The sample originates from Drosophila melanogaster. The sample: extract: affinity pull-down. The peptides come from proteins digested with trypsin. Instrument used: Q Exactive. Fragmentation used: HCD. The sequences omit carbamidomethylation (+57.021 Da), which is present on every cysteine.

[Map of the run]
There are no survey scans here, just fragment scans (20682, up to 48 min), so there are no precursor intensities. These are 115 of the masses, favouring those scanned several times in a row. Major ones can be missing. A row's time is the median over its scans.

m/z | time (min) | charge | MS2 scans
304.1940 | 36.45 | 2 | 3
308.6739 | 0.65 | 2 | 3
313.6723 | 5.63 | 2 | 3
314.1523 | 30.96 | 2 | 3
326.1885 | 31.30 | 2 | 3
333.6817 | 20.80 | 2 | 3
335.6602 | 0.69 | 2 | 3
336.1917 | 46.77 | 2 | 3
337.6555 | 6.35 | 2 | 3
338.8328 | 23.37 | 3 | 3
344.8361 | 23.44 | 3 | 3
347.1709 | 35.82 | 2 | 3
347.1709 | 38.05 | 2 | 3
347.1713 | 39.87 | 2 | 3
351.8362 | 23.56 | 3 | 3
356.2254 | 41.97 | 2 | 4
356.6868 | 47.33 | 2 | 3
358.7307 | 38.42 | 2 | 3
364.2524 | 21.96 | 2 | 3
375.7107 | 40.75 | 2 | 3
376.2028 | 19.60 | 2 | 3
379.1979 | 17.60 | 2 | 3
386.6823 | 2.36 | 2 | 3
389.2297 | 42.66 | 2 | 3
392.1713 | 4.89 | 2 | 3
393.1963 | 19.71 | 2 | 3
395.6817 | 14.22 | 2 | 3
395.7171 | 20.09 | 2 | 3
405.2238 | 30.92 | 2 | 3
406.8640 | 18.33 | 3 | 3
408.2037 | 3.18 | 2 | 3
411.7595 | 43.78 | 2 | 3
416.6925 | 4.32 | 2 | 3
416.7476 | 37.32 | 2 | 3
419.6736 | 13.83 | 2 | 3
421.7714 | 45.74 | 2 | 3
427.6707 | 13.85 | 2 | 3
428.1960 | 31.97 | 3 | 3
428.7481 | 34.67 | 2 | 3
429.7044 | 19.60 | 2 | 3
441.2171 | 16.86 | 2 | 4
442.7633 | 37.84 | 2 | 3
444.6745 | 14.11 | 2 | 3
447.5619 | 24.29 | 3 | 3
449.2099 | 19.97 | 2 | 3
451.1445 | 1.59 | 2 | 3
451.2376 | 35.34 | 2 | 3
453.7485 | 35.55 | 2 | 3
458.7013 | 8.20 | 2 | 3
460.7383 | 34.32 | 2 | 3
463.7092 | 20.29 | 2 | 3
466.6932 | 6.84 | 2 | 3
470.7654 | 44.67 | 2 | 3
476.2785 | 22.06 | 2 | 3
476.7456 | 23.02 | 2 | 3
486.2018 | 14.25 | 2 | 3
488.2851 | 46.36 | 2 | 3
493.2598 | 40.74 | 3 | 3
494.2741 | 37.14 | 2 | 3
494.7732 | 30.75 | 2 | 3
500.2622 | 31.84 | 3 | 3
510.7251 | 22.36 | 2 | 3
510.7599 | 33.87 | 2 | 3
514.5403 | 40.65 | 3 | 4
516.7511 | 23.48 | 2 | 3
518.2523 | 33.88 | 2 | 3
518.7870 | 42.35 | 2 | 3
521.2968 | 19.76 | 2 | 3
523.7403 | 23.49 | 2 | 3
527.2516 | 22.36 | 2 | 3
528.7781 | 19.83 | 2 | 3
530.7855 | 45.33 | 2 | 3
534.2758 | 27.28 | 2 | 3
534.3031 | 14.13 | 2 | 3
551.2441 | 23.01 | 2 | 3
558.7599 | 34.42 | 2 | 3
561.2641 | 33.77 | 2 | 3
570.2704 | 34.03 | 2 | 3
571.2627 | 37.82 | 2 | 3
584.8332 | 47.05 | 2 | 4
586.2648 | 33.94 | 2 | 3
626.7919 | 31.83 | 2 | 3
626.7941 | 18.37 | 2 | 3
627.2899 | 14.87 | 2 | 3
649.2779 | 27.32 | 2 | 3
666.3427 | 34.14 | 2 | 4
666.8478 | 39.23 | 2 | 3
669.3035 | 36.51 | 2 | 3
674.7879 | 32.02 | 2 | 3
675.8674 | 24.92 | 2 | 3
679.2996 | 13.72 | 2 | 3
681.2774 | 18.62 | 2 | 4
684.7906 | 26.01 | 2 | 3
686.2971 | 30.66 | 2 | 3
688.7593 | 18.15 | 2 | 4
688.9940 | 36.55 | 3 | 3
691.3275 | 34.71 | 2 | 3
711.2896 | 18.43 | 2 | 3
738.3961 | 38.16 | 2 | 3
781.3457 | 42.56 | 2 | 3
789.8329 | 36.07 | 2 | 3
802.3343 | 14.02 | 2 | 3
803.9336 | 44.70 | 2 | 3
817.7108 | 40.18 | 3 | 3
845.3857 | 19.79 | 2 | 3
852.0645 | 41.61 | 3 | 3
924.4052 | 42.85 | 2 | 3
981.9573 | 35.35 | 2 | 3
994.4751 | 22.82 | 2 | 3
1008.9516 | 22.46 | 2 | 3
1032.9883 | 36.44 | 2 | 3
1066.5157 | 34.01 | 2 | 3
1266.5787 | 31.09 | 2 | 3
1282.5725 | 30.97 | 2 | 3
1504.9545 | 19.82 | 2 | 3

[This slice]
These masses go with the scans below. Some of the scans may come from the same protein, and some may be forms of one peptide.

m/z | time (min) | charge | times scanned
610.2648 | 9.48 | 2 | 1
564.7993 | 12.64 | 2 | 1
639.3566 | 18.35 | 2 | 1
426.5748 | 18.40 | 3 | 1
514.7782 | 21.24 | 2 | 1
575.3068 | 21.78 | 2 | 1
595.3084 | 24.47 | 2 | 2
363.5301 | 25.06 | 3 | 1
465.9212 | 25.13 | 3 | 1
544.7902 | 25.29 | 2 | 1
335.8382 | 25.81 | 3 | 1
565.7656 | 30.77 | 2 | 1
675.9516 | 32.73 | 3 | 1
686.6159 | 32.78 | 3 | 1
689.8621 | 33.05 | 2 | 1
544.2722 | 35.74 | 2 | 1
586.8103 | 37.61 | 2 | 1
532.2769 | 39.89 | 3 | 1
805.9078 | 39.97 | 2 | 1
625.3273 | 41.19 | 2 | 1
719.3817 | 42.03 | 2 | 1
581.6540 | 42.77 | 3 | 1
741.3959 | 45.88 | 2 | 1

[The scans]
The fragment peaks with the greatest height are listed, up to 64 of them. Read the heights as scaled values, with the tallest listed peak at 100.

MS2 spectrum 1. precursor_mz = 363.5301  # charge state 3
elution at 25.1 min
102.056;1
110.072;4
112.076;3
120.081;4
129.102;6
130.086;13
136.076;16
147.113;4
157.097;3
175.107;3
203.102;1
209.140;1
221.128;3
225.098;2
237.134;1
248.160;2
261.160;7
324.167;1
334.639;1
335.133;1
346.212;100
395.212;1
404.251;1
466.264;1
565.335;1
Peak annotations:
- imm. H, 110.072
- imm. F, 120.081
- y1-H2O, 129.102
- y1-NH3, 130.086
- y1, 147.113
- a2, 175.107
- b2, 203.102
- y2, 248.160
- y7++, 395.212
- y4, 466.264
- y5, 565.335
Best hit: TTPSHVAFTK (confidence 99%)

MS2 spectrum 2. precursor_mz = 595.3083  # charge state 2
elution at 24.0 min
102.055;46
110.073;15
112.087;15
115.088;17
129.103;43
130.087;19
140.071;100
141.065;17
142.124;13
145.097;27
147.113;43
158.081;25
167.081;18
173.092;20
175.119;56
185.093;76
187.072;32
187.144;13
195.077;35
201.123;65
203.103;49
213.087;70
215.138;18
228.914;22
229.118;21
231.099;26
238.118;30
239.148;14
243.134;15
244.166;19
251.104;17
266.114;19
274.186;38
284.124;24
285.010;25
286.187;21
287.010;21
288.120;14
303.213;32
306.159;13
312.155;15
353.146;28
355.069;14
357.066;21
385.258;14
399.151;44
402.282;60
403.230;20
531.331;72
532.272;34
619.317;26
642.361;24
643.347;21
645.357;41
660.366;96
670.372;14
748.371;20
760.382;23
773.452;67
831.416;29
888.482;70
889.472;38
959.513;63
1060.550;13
Peak annotations:
- a1, 102.055
- imm. R-NH3, 112.087
- y1-H2O, 129.103
- y1-NH3, 130.087
- TA-CO internal, 145.097
- y1, 147.113
- TA internal, 173.092
- AD internal, 187.072
- DL-CO internal, 201.123
- a2, 203.103
- b2-H2O, 213.087
- LE-CO internal, 215.138
- DL internal, 229.118
- b2, 231.099
- LE internal, 243.134
- b3-H2O, 284.124
- y2-NH3, 286.187
- TAD internal, 288.120
- y2, 303.213
- y3-NH3, 385.258
- b4-H2O, 399.151
- y3, 402.282
- y4, 531.331
- y5-H2O, 642.361
- y5-NH3, 643.347
- y5, 660.366
- y6, 773.452
- y7, 888.482
- y8, 959.513
- y9, 1060.550
Best hit: ETADLEEVRK (confidence 99%)

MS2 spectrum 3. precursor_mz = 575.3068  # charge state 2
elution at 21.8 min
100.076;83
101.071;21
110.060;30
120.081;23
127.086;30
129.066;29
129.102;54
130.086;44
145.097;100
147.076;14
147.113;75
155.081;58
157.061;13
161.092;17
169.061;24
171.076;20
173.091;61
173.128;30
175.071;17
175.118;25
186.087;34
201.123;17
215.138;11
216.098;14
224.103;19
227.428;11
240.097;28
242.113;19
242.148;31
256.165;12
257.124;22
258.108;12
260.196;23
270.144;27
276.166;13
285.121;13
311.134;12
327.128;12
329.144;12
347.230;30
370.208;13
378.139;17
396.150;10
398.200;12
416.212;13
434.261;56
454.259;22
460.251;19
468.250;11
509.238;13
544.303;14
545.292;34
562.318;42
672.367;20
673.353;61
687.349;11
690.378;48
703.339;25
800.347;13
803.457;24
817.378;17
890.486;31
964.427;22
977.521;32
Peak annotations:
- imm. Q, 101.071
- y1-H2O, 129.102
- y1-NH3, 130.086
- a2, 145.097
- SS-CO internal, 147.076
- y1, 147.113
- b2-H2O, 155.081
- SS-H2O internal, 157.061
- b2, 173.091
- SL-CO internal, 173.128
- SS internal, 175.071
- SL internal, 201.123
- QS internal, 216.098
- b3-H2O, 242.113
- LQ internal, 242.148
- QQ internal, 257.124
- y2, 260.196
- b4-H2O, 329.144
- y3, 347.230
- LQQ internal, 370.208
- SSLQ internal, 416.212
- y4, 434.261
- y5-H2O, 544.303
- y5-NH3, 545.292
- y5, 562.318
- y6-H2O, 672.367
- y6-NH3, 673.353
- y6, 690.378
- y7, 803.457
- y8, 890.486
- y9, 977.521
Best hit: ATSSLQQSSLK (confidence 99%)

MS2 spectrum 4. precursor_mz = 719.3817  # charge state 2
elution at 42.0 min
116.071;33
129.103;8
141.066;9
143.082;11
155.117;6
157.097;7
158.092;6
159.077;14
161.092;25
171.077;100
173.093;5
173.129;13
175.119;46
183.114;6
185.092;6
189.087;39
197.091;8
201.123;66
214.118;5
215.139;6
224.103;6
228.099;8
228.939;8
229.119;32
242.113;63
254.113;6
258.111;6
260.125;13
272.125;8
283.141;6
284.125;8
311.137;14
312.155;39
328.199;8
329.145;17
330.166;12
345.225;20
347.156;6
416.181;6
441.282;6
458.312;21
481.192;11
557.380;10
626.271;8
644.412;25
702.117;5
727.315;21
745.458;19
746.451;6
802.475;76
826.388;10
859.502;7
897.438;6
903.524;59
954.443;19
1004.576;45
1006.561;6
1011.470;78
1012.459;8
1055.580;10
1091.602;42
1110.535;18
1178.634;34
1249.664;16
Peak annotations:
- AS-H2O internal, 141.066
- y1-NH3, 158.092
- AS internal, 159.077
- a2, 161.092
- b2-H2O, 171.077
- TA internal, 173.093
- y1, 175.119
- b2, 189.087
- b3-H2O, 242.113
- b3, 260.125
- y3-NH3, 328.199
- b4-H2O, 329.145
- y3, 345.225
- b4, 347.156
- b5-H2O, 416.181
- y4-NH3, 441.282
- y4, 458.312
- y5, 557.380
- y6, 644.412
- y7, 745.458
- y8, 802.475
- y9, 903.524
- y10, 1004.576
- y11, 1091.602
- y12, 1178.634
- y13, 1249.664
Best hit: STASSTTGTSVLGIR (confidence 99%)

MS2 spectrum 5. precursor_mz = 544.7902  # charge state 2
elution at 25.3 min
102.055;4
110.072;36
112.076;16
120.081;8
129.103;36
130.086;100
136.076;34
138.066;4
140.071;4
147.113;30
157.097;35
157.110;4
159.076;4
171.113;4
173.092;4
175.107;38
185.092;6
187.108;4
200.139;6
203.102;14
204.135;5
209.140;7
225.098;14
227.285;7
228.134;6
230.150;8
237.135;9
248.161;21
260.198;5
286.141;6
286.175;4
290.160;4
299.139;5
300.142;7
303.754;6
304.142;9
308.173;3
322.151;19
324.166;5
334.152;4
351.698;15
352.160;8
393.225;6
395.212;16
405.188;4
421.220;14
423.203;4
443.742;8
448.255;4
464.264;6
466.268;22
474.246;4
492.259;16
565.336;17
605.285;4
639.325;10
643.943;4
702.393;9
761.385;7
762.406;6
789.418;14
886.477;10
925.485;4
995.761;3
Same neutral mass as scan 1, at another charge and at about the same time. Shared peaks include that scan's b2, y1, y2, y4, y5 and y7++.
Peak annotations:
- imm. H, 110.072
- imm. F, 120.081
- y1-H2O, 129.103
- y1-NH3, 130.086
- y1, 147.113
- VA internal, 171.113
- a2, 175.107
- b2-H2O, 185.092
- b2, 203.102
- HV-CO internal, 209.140
- SH internal, 225.098
- y2-H2O, 230.150
- HV internal, 237.135
- y2, 248.161
- TPS internal, 286.141
- PSH-H2O internal, 304.142
- HVA internal, 308.173
- PSH internal, 322.151
- SHV internal, 324.166
- y6++, 351.698
- y7++, 395.212
- b8++, 421.220
- y8++, 443.742
- y4-H2O, 448.255
- y4, 466.268
- PSHVA internal, 492.259
- y5, 565.336
- PSHVAF internal, 639.325
- y6, 702.393
- y7, 789.418
- y8, 886.477
Best hit: TTPSHVAFTK (confidence 99%)

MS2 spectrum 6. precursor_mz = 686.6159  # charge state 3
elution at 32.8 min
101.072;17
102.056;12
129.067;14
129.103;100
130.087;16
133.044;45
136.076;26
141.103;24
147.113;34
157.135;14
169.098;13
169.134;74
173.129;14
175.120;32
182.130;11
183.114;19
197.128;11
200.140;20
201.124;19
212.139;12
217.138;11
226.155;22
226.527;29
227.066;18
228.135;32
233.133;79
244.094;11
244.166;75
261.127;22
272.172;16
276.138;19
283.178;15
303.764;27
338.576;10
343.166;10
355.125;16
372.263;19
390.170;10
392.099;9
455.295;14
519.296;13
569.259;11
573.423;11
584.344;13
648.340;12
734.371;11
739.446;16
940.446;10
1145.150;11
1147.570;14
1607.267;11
Peak annotations:
- imm. Q, 101.072
- imm. E, 102.056
- y1-H2O, 129.103
- y1-NH3, 130.087
- imm. C(cam), 133.044
- y1, 147.113
- b2-CH4SO, 197.128
- y2-H2O, 226.155
- a2, 233.133
- y2, 244.166
- b2, 261.127
- y3, 372.263
- b3, 390.170
- y4, 519.296
- b5-CH4SO, 569.259
- y5-CH4SO, 584.344
- y5, 648.340
Best hit: M(+15.99)IEDQCCDDNIEM(+15.99)KPK (confidence 90%)

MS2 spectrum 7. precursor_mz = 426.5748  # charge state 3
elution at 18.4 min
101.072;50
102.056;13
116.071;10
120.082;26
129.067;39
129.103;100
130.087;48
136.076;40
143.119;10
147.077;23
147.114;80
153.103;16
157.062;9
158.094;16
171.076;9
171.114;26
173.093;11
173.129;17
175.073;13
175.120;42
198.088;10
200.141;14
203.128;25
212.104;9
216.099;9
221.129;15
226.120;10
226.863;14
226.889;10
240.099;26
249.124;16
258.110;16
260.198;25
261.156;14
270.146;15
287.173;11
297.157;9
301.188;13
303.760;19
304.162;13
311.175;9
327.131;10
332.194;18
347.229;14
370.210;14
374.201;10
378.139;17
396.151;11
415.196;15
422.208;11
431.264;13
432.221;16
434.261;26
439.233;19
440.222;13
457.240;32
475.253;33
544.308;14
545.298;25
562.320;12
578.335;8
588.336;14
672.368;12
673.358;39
Relative to scan 3, the neutral mass is about 128.10 Da heavier. Shared peaks include scan 3's y1, y2, y3, y4 and y5. Moved by the same mass: scan 3's b2 to 301.188 (b3 here).
Peak annotations:
- imm. Q, 101.072
- y1-H2O, 129.103
- y1-NH3, 130.087
- y1, 147.114
- b2, 200.141
- y2, 260.198
- b3, 301.188
- y3, 347.229
- b4-H2O, 370.210
- y4, 434.261
- b5-H2O, 457.240
- b5, 475.253
- y5-H2O, 544.308
- y5-NH3, 545.298
- y5, 562.320
- b6, 588.336
- y6-H2O, 672.368
- y6-NH3, 673.358
Best hit: KATSSLQQSSLK (confidence 99%)

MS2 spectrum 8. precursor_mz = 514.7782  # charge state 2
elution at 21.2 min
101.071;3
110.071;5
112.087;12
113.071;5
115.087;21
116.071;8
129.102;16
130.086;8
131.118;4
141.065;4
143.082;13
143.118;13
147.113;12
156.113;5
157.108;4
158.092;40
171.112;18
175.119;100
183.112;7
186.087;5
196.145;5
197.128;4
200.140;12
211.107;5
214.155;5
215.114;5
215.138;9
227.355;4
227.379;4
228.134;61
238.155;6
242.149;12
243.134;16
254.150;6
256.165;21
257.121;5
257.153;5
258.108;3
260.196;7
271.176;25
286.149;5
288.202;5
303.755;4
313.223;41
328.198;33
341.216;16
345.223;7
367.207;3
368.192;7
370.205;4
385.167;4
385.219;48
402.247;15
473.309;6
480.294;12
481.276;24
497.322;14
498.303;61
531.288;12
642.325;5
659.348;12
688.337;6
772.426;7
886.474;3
Peak annotations:
- imm. Q, 101.071
- imm. R-NH3, 112.087
- a2, 115.087
- b2, 143.082
- y1-H2O, 157.108
- y1-NH3, 158.092
- y1, 175.119
- b3, 257.121
- y2-NH3, 286.149
- b4, 370.205
- y3-NH3, 385.219
- y3, 402.247
- y4, 531.288
- y5-NH3, 642.325
- y5, 659.348
- y6, 772.426
- y7, 886.474
Best hit: AANLQEVQR (confidence 99%)

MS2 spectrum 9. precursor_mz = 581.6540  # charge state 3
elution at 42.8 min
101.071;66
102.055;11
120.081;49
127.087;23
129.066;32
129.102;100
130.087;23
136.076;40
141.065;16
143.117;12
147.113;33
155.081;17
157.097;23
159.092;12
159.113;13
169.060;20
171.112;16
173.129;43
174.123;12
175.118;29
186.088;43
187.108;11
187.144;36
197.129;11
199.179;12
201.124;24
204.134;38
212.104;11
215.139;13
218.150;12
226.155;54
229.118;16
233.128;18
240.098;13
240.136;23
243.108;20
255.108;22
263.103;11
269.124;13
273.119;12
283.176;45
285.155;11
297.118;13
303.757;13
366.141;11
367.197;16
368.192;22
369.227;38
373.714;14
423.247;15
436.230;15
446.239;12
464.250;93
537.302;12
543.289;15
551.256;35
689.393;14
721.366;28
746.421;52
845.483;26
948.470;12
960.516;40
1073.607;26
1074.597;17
Peak annotations:
- imm. Q, 101.071
- a2, 129.102
- y1-NH3, 130.087
- imm. Y, 136.076
- y1, 147.113
- b2, 157.097
- GAG internal, 186.088
- y2-NH3, 187.108
- y2, 204.134
- GQG internal, 243.108
- GAGS internal, 273.119
- GPK internal, 283.176
- b3, 285.155
- y3, 367.197
- y7++, 373.714
- y8++, 423.247
- y4-H2O, 446.239
- y4, 464.250
- y10++, 537.302
- PKPYG internal, 543.289
- y6, 689.393
- y7, 746.421
- y8, 845.483
- y9, 960.516
- y10, 1073.607
Best hit: VGQGAGSIIDVGPKPYGK (confidence 99%)

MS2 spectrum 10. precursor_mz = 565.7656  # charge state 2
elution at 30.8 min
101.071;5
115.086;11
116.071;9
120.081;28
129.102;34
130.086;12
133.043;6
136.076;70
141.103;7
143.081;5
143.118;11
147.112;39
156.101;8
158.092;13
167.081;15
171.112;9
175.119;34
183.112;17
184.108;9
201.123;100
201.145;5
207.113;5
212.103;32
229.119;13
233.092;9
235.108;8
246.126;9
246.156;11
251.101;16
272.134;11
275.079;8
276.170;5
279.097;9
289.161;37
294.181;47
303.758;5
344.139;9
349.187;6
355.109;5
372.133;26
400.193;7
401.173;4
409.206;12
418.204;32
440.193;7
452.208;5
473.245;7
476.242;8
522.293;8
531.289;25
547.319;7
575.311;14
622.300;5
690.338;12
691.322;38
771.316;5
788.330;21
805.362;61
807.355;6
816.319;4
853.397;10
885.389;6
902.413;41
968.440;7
Peak annotations:
- imm. C(cam), 133.043
- y1-NH3, 158.092
- y1, 175.119
- PN-CO internal, 184.108
- a2, 201.123
- PN internal, 212.103
- b2, 229.119
- y2-NH3, 272.134
- NC internal, 275.079
- y2, 289.161
- PNC internal, 372.133
- y3-H2O, 400.193
- y3, 418.204
- y4, 531.289
- y5, 691.322
- y6-NH3, 788.330
- y6, 805.362
- y7-NH3, 885.389
- y7, 902.413
Best hit: DLPNCIENR (confidence 99%)

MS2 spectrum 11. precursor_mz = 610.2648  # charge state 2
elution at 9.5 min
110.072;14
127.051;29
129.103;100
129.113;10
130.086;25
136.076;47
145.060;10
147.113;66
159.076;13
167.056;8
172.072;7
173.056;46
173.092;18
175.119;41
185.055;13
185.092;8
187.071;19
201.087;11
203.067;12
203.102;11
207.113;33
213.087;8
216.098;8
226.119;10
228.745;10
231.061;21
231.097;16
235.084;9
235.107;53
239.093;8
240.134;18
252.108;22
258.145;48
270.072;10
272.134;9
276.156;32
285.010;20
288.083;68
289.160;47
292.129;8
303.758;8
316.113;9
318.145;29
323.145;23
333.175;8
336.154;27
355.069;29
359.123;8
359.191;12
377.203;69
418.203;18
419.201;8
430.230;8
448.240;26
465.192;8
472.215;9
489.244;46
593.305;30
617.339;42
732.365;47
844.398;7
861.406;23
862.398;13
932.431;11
Peak annotations:
- imm. R, 129.113
- a2, 145.060
- b2, 173.056
- y1, 175.119
- b3-H2O, 270.072
- y2-NH3, 272.134
- b3, 288.083
- y2, 289.160
- DAE internal, 316.113
- b4, 359.123
- y3, 418.203
- y4-NH3, 472.215
- y4, 489.244
- y5, 617.339
- y6, 732.365
- y7, 861.406
- y8, 932.431
Best hit: GDDAEDKAENR (confidence 99%)

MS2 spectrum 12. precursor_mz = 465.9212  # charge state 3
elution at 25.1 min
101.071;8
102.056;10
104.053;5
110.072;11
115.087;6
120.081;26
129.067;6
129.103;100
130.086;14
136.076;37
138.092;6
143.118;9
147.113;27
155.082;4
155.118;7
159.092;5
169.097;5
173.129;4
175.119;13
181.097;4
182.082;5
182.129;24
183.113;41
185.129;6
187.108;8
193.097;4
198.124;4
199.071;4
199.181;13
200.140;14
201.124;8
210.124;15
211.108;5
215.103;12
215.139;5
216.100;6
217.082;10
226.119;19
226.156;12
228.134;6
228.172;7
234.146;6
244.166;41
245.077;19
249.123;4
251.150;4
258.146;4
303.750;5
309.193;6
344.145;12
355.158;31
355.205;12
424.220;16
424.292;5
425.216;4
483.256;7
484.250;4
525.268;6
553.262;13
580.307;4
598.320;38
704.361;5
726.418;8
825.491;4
Peak annotations:
- a1, 101.071
- imm. E, 102.056
- y1-H2O, 129.103
- y1-NH3, 130.086
- y1, 147.113
- y3++, 187.108
- a2, 200.140
- b2-H2O, 210.124
- b2-NH3, 211.108
- y2-H2O, 226.156
- b2, 228.134
- y2, 244.166
- b3-H2O, 309.193
- VDE internal, 344.145
- b4-H2O, 424.220
- y4-H2O, 483.256
- b5-H2O, 553.262
- y5-H2O, 580.307
- y5, 598.320
- y6, 726.418
- y7, 825.491
Best hit: QVVDEVKPQEPK (confidence 99%)

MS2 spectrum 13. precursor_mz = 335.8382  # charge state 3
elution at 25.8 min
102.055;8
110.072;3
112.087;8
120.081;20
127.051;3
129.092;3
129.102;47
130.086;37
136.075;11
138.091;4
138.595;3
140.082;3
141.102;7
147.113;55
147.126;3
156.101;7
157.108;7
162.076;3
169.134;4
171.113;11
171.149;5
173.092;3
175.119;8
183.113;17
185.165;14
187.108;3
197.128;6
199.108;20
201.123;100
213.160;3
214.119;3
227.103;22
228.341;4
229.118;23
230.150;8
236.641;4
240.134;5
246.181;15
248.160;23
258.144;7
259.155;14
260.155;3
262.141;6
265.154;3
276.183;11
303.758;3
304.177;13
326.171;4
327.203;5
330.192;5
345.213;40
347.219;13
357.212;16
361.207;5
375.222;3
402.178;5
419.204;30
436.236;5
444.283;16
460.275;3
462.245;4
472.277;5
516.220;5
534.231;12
Peak annotations:
- imm. E, 102.055
- imm. R-NH3, 112.087
- imm. F, 120.081
- y1-H2O, 129.102
- y1-NH3, 130.086
- y1, 147.113
- y4++, 236.641
- y2, 246.181
- a2, 276.183
- b2, 304.177
- PEV internal, 326.171
- y3-H2O, 357.212
- y3, 375.222
- b3-NH3, 402.178
- b3, 419.204
- y4, 472.277
- b4-H2O, 516.220
- b4, 534.231
Best hit: RFDDPEVK (confidence 99%)

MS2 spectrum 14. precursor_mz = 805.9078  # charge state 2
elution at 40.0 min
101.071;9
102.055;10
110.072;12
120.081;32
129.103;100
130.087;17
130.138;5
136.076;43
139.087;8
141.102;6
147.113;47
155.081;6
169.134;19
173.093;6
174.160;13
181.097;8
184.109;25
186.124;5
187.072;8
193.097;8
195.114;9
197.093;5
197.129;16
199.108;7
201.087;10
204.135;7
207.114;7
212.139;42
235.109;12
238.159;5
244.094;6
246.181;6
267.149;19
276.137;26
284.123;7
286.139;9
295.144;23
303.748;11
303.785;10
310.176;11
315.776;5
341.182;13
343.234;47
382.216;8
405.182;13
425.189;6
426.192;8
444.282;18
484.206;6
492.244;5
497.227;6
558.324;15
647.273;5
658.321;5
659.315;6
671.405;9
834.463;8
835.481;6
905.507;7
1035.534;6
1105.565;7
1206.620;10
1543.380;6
Peak annotations:
- imm. E, 102.055
- y1-H2O, 129.103
- y1-NH3, 130.087
- imm. Y, 136.076
- y1, 147.113
- b2-CH4SO, 212.139
- y2, 246.181
- b2, 276.137
- b3-CH4SO, 341.182
- y3, 343.234
- b3, 405.182
- y4, 444.282
- YLNT internal, 492.244
- y5, 558.324
- y6, 671.405
- y7, 834.463
- y8, 905.507
Best hit: M(+15.99)KETAEAYLNTPVK (confidence 99%)

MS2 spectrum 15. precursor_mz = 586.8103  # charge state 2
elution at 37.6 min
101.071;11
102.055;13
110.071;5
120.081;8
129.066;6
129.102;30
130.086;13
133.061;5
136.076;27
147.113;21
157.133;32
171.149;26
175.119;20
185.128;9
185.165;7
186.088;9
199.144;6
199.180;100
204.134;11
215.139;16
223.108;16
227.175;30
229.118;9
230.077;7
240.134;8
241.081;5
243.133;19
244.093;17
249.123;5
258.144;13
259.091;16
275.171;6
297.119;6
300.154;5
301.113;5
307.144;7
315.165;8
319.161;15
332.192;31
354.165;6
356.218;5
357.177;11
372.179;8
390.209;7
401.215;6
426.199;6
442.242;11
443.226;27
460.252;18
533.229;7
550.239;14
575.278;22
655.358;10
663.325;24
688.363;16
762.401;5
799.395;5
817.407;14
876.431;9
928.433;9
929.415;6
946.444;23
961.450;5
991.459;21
Peak annotations:
- imm. Q, 101.071
- imm. E, 102.055
- y1-H2O, 129.102
- y1-NH3, 130.086
- y1, 147.113
- QG internal, 186.088
- a2, 199.180
- LE-CO internal, 215.139
- b2, 227.175
- LD internal, 229.118
- EE-H2O internal, 241.081
- LE internal, 243.133
- DQ internal, 244.093
- y2-NH3, 258.144
- EE internal, 259.091
- y2, 275.171
- DQG internal, 301.113
- y3-NH3, 315.165
- y3, 332.192
- LEE-H2O internal, 354.165
- b3, 356.218
- LDQ internal, 357.177
- LEE internal, 372.179
- y4-H2O, 442.242
- y4-NH3, 443.226
- y4, 460.252
- y5, 575.278
- y6, 688.363
- y7-H2O, 799.395
- y7, 817.407
- y8-H2O, 928.433
- y8-NH3, 929.415
- y8, 946.444
Best hit: LLEELDQGQK (confidence 99%)

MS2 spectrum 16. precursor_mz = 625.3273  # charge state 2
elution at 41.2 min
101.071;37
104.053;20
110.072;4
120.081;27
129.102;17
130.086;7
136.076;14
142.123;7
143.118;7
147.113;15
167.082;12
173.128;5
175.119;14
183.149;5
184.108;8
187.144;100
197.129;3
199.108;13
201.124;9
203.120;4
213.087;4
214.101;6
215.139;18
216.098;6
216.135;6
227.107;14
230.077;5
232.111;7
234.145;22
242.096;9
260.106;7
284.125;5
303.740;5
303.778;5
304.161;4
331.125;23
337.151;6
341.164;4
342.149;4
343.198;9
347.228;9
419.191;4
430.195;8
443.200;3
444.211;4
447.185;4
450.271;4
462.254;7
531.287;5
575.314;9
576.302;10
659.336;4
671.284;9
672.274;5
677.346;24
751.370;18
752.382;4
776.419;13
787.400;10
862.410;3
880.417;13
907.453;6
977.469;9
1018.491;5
Peak annotations:
- imm. Q, 101.071
- imm. M, 104.053
- y1-H2O, 129.102
- y1-NH3, 130.086
- y1, 147.113
- VT-CO internal, 173.128
- a2, 187.144
- b2-H2O, 197.129
- VT internal, 201.124
- b2, 215.139
- TN internal, 216.098
- y2-H2O, 216.135
- ND internal, 230.077
- QM-CO internal, 232.111
- y2, 234.145
- QM internal, 260.106
- TND internal, 331.125
- b3, 343.198
- y3, 347.228
- VTND internal, 430.195
- TNDL internal, 444.211
- y4, 462.254
- y5, 576.302
- y6-H2O, 659.336
- y6, 677.346
- y7, 776.419
- y8, 907.453
- y9-NH3, 1018.491
Best hit: TIQMVTNDLSK (confidence 99%)

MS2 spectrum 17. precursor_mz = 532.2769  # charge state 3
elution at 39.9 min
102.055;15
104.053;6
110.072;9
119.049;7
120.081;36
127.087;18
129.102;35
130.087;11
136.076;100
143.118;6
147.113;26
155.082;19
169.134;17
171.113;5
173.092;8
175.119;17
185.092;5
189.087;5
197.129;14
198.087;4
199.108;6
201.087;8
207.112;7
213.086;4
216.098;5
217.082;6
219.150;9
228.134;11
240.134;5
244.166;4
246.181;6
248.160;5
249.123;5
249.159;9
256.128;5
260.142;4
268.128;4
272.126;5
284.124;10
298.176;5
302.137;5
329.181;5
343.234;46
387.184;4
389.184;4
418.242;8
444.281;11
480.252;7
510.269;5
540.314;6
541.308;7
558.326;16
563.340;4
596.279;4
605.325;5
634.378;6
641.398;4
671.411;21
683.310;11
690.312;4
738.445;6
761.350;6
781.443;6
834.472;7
Against scan 14, the neutral mass is about 15.99 Da lighter. Recurring here: scan 14's y1, y2, y3, y4, y5, y6 and y7. Shifted by that mass: that scan's b2 to 260.142, b3 to 389.184.
Peak annotations:
- imm. E, 102.055
- imm. M, 104.053
- y1-H2O, 129.102
- y1-NH3, 130.087
- imm. Y, 136.076
- y1, 147.113
- TA-H2O internal, 155.082
- PV-CO internal, 169.134
- TP-CO internal, 171.113
- TA internal, 173.092
- PV internal, 197.129
- NT-H2O internal, 198.087
- TP internal, 199.108
- AE internal, 201.087
- NT internal, 216.098
- LN internal, 228.134
- y2, 246.181
- b2, 260.142
- AEA internal, 272.126
- TPV internal, 298.176
- LNT internal, 329.181
- y3, 343.234
- b3, 389.184
- y4, 444.281
- y5-H2O, 540.314
- y5, 558.326
- y6, 671.411
- b6, 690.312
- b7, 761.350
- y7, 834.472
Best hit: MKETAEAYLNTPVK (confidence 99%)

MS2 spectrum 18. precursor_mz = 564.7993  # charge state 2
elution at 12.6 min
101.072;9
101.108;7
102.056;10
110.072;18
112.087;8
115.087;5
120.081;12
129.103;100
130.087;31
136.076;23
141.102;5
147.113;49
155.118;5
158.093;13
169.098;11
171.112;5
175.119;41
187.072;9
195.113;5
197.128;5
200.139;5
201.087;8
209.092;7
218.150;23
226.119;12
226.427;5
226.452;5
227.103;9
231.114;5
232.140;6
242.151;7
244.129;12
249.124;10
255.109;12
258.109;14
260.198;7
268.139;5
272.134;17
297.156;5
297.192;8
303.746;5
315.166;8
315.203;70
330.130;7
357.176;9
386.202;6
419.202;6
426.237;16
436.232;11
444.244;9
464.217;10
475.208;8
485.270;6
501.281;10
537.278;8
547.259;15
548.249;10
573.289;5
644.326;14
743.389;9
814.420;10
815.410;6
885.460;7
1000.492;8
Peak annotations:
- a1, 101.108
- imm. E, 102.056
- y1-H2O, 129.103
- y1-NH3, 130.087
- y1, 147.113
- y2-H2O, 200.139
- y2, 218.150
- b2-H2O, 226.119
- b2-NH3, 227.103
- AAV internal, 242.151
- b2, 244.129
- DAA internal, 258.109
- b3-H2O, 297.156
- y3-H2O, 297.192
- b3, 315.166
- y3, 315.203
- AEE internal, 330.130
- DAAV internal, 357.176
- b4, 386.202
- y4-H2O, 426.237
- y4, 444.244
- b5, 485.270
- y5, 573.289
- y6, 644.326
- y7, 743.389
- y8, 814.420
- y9, 885.460
- y10, 1000.492
Best hit: KDAAVAEEPAK (confidence 99%)

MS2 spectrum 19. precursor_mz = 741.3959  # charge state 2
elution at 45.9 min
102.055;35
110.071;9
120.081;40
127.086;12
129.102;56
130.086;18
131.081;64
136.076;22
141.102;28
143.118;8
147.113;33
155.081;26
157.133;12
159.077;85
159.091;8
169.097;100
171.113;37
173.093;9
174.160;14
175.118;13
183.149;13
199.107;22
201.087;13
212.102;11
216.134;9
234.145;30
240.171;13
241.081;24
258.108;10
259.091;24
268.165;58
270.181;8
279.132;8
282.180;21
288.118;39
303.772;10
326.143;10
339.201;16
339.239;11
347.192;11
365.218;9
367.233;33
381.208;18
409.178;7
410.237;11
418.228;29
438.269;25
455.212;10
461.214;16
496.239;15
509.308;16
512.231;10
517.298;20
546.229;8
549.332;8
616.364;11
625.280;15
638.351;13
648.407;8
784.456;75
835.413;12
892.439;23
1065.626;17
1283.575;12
Peak annotations:
- imm. E, 102.055
- y1-H2O, 129.102
- y1-NH3, 130.086
- a2, 131.081
- y1, 147.113
- b2, 159.077
- PAV internal, 268.165
- AVV internal, 270.181
- PAI internal, 282.180
- b3, 288.118
- y3, 347.192
- PAVV internal, 367.233
- y4, 418.228
- PAVVA internal, 438.269
- PAVVAA internal, 509.308
- y5, 517.298
- y6, 616.364
- y8, 784.456
- y11, 1065.626
Best hit: SAEEPAIPAVVAAEK (confidence 99%)
Probable second peptide in the scan: TPGGGGYGPIEDFSK, charge 2, m/z 741.35; its peaks: b2 199.107, y2 234.145, y4 496.239, y5 625.280, y7 835.413, y8 892.439

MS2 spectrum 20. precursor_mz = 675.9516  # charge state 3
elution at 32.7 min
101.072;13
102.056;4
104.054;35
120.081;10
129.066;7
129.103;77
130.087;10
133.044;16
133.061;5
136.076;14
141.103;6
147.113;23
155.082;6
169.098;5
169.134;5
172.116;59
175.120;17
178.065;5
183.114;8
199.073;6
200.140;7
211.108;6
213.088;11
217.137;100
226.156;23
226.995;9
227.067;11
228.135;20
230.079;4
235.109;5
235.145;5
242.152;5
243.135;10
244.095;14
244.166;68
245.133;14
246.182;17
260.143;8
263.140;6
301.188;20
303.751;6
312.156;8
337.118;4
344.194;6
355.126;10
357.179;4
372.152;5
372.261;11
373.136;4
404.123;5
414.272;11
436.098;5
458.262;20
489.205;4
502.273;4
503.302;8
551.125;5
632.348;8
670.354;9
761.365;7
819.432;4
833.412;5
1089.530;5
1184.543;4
Compared with scan 6, the neutral mass is about 31.99 Da lighter. Recurring here: that scan's y1, y2 and y3.
Peak annotations:
- imm. Q, 101.072
- imm. E, 102.056
- imm. M, 104.054
- y1-H2O, 129.103
- y1-NH3, 130.087
- imm. C(cam), 133.044
- y1, 147.113
- a2, 217.137
- y2-H2O, 226.156
- y2, 244.166
- b2, 245.133
- EDQ-H2O internal, 355.126
- NIE internal, 357.179
- y3, 372.261
- EDQ internal, 373.136
- DQC internal, 404.123
- CCD internal, 436.098
- b4, 489.205
- IEMK internal, 502.273
- y4, 503.302
- CCDD internal, 551.125
- y5, 632.348
- y9, 1089.530
Best hit: MIEDQCCDDNIEMKPK (confidence 99%)

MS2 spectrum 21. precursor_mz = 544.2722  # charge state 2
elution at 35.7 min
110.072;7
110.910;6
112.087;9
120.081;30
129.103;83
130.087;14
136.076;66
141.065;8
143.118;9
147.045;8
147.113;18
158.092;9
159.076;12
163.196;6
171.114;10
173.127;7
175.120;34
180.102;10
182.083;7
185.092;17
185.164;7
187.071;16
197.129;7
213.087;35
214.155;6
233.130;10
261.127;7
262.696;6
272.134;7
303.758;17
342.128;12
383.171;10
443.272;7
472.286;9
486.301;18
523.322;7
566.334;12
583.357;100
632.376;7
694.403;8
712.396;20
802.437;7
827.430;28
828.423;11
Peak annotations:
- imm. R-NH3, 112.087
- imm. Y, 136.076
- y1-NH3, 158.092
- y1, 175.120
- PD-CO internal, 185.092
- PD internal, 213.087
- a2, 233.130
- b2, 261.127
- PDE internal, 342.128
- y4, 486.301
- y5-NH3, 566.334
- y5, 583.357
- y6, 712.396
- y7, 827.430
Best hit: YPDEPPTLR (confidence 99%)

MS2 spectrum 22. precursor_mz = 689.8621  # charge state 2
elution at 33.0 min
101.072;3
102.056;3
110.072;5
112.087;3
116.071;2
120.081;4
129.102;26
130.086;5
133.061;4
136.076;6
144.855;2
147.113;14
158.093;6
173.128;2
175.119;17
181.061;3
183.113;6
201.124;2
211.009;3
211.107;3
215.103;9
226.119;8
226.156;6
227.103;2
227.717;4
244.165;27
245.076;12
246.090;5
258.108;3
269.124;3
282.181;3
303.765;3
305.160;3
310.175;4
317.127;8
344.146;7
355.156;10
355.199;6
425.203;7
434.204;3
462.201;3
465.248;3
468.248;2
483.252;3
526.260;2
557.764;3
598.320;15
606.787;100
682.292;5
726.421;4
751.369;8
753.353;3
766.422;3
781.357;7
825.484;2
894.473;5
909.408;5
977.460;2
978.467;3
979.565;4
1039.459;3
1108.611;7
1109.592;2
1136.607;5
Compared with scan 12, this peptide measures about 17.03 Da lighter. Recurring here: that scan's y1, y2, y5, y6 and y7. Shifted by that mass: scan 12's b2 to 211.107.
Peak annotations:
- imm. Q, 101.072
- imm. E, 102.056
- y1-H2O, 129.102
- y1-NH3, 130.086
- y1, 147.113
- a2, 183.113
- b2, 211.107
- y2-H2O, 226.156
- y2, 244.165
- a3, 282.181
- b3, 310.175
- VDE internal, 344.146
- y3-H2O, 355.199
- b4, 425.203
- y4-H2O, 483.252
- y5, 598.320
- y6, 726.421
- y7, 825.484
Best hit: (-17.03)-QVVDEVKPQEPK (confidence 99%)

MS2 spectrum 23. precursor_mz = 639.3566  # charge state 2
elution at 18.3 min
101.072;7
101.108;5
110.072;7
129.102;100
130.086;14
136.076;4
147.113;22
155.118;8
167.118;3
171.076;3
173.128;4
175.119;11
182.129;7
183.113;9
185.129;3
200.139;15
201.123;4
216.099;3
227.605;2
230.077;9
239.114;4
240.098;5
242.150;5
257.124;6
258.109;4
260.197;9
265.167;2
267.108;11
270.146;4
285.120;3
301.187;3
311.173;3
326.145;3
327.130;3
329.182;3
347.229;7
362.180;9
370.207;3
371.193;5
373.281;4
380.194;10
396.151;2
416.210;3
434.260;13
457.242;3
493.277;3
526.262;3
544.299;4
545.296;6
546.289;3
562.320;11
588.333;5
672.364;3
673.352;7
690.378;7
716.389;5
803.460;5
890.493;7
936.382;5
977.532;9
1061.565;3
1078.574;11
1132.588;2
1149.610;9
Same neutral mass as scan 7, at another charge and at about the same time. The peaks in common include scan 7's b2, b3, b6, y1, y2, y3, y4 and y5.
Peak annotations:
- imm. Q, 101.072
- a1, 101.108
- y1-H2O, 129.102
- y1-NH3, 130.086
- y1, 147.113
- SL-CO internal, 173.128
- b2-H2O, 182.129
- b2-NH3, 183.113
- b2, 200.139
- SL internal, 201.123
- QS internal, 216.099
- LQ internal, 242.150
- QQ internal, 257.124
- y2, 260.197
- b3, 301.187
- SLQ-H2O internal, 311.173
- SLQ internal, 329.182
- y3, 347.229
- b4-H2O, 370.207
- b4-NH3, 371.193
- y4, 434.260
- b5-H2O, 457.242
- y5-NH3, 545.296
- y5, 562.320
- b6, 588.333
- y6-H2O, 672.364
- y6-NH3, 673.352
- y6, 690.378
- b7, 716.389
- y7, 803.460
- y8, 890.493
- y9, 977.532
- y10, 1078.574
- y11-NH3, 1132.588
- y11, 1149.610
Best hit: KATSSLQQSSLK (confidence 99%)

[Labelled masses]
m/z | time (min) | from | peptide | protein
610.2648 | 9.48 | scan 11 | GDDAEDKAENR | Pfdn2
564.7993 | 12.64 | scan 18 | KDAAVAEEPAK | bnb
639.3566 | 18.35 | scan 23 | KATSSLQQSSLK | Hsc70-5
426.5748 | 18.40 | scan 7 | KATSSLQQSSLK | Hsc70-5
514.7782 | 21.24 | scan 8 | AANLQEVQR | yellow-g-RA
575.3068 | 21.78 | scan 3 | ATSSLQQSSLK | Hsc70-5
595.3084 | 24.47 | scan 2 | ETADLEEVRK | Hsc70-5
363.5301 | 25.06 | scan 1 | TTPSHVAFTK | Hsc70-5
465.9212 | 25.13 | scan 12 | QVVDEVKPQEPK | bnb
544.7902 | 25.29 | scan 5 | TTPSHVAFTK | Hsc70-5
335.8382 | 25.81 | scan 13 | RFDDPEVK | Hsc70-5
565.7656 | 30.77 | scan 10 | DLPNCIENR | GH11711p (Q9VKT1)
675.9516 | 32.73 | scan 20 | MIEDQCCDDNIEMKPK | Prosbeta7
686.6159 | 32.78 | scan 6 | M(+15.99)IEDQCCDDNIEM(+15.99)KPK | Prosbeta7
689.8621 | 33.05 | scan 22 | (-17.03)-QVVDEVKPQEPK | bnb
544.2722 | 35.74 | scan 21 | YPDEPPTLR | Uev1A
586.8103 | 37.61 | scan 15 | LLEELDQGQK | Uev1A
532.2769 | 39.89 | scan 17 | MKETAEAYLNTPVK | Hsc70-5
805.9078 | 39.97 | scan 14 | M(+15.99)KETAEAYLNTPVK | Hsc70-5
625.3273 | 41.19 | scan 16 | TIQMVTNDLSK | Pfdn2
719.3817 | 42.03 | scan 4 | STASSTTGTSVLGIR | Prosbeta7
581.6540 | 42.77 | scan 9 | VGQGAGSIIDVGPKPYGK | yellow-g-RA
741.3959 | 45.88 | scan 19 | SAEEPAIPAVVAAEK | bnb

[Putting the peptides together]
- Scans 1, 2, 3, 5, 7, 13, 14, 17 and 23: 6 peptides of Heat shock 70 kDa protein cognate 5 (Hsc70-5, P29845). These scans cover residues 85-94, 126-133, 174-187 and 626-646 of its 686 residues.
- Scans 4, 6 and 20: 2 peptides of Proteasome subunit beta type-4 (Prosbeta7, Q9VNA5). These scans cover residues 50-64 and 120-135 of its 268 residues.
- Scans 8 and 9: 2 peptides of MIP01420p (yellow-g-RA, D0IQ95). These scans cover residues 283-300 and 334-342 of its 393 residues.
- Scans 11 and 16: 2 peptides of Probable prefoldin subunit 2 (Pfdn2, Q9VTE5). These scans cover residues 89-99 and 127-137 of its 143 residues.
- Scans 12, 18, 19 and 22: 3 peptides of Protein bangles and beads (bnb, P29746). These scans cover residues 176-187, 192-206 and 230-240 of its 442 residues.
- Scans 15 and 21: 2 peptides of GEO06356p1 (Uev1A, Q9VRL1). These scans cover residues 17-26 and 75-83 of its 145 residues.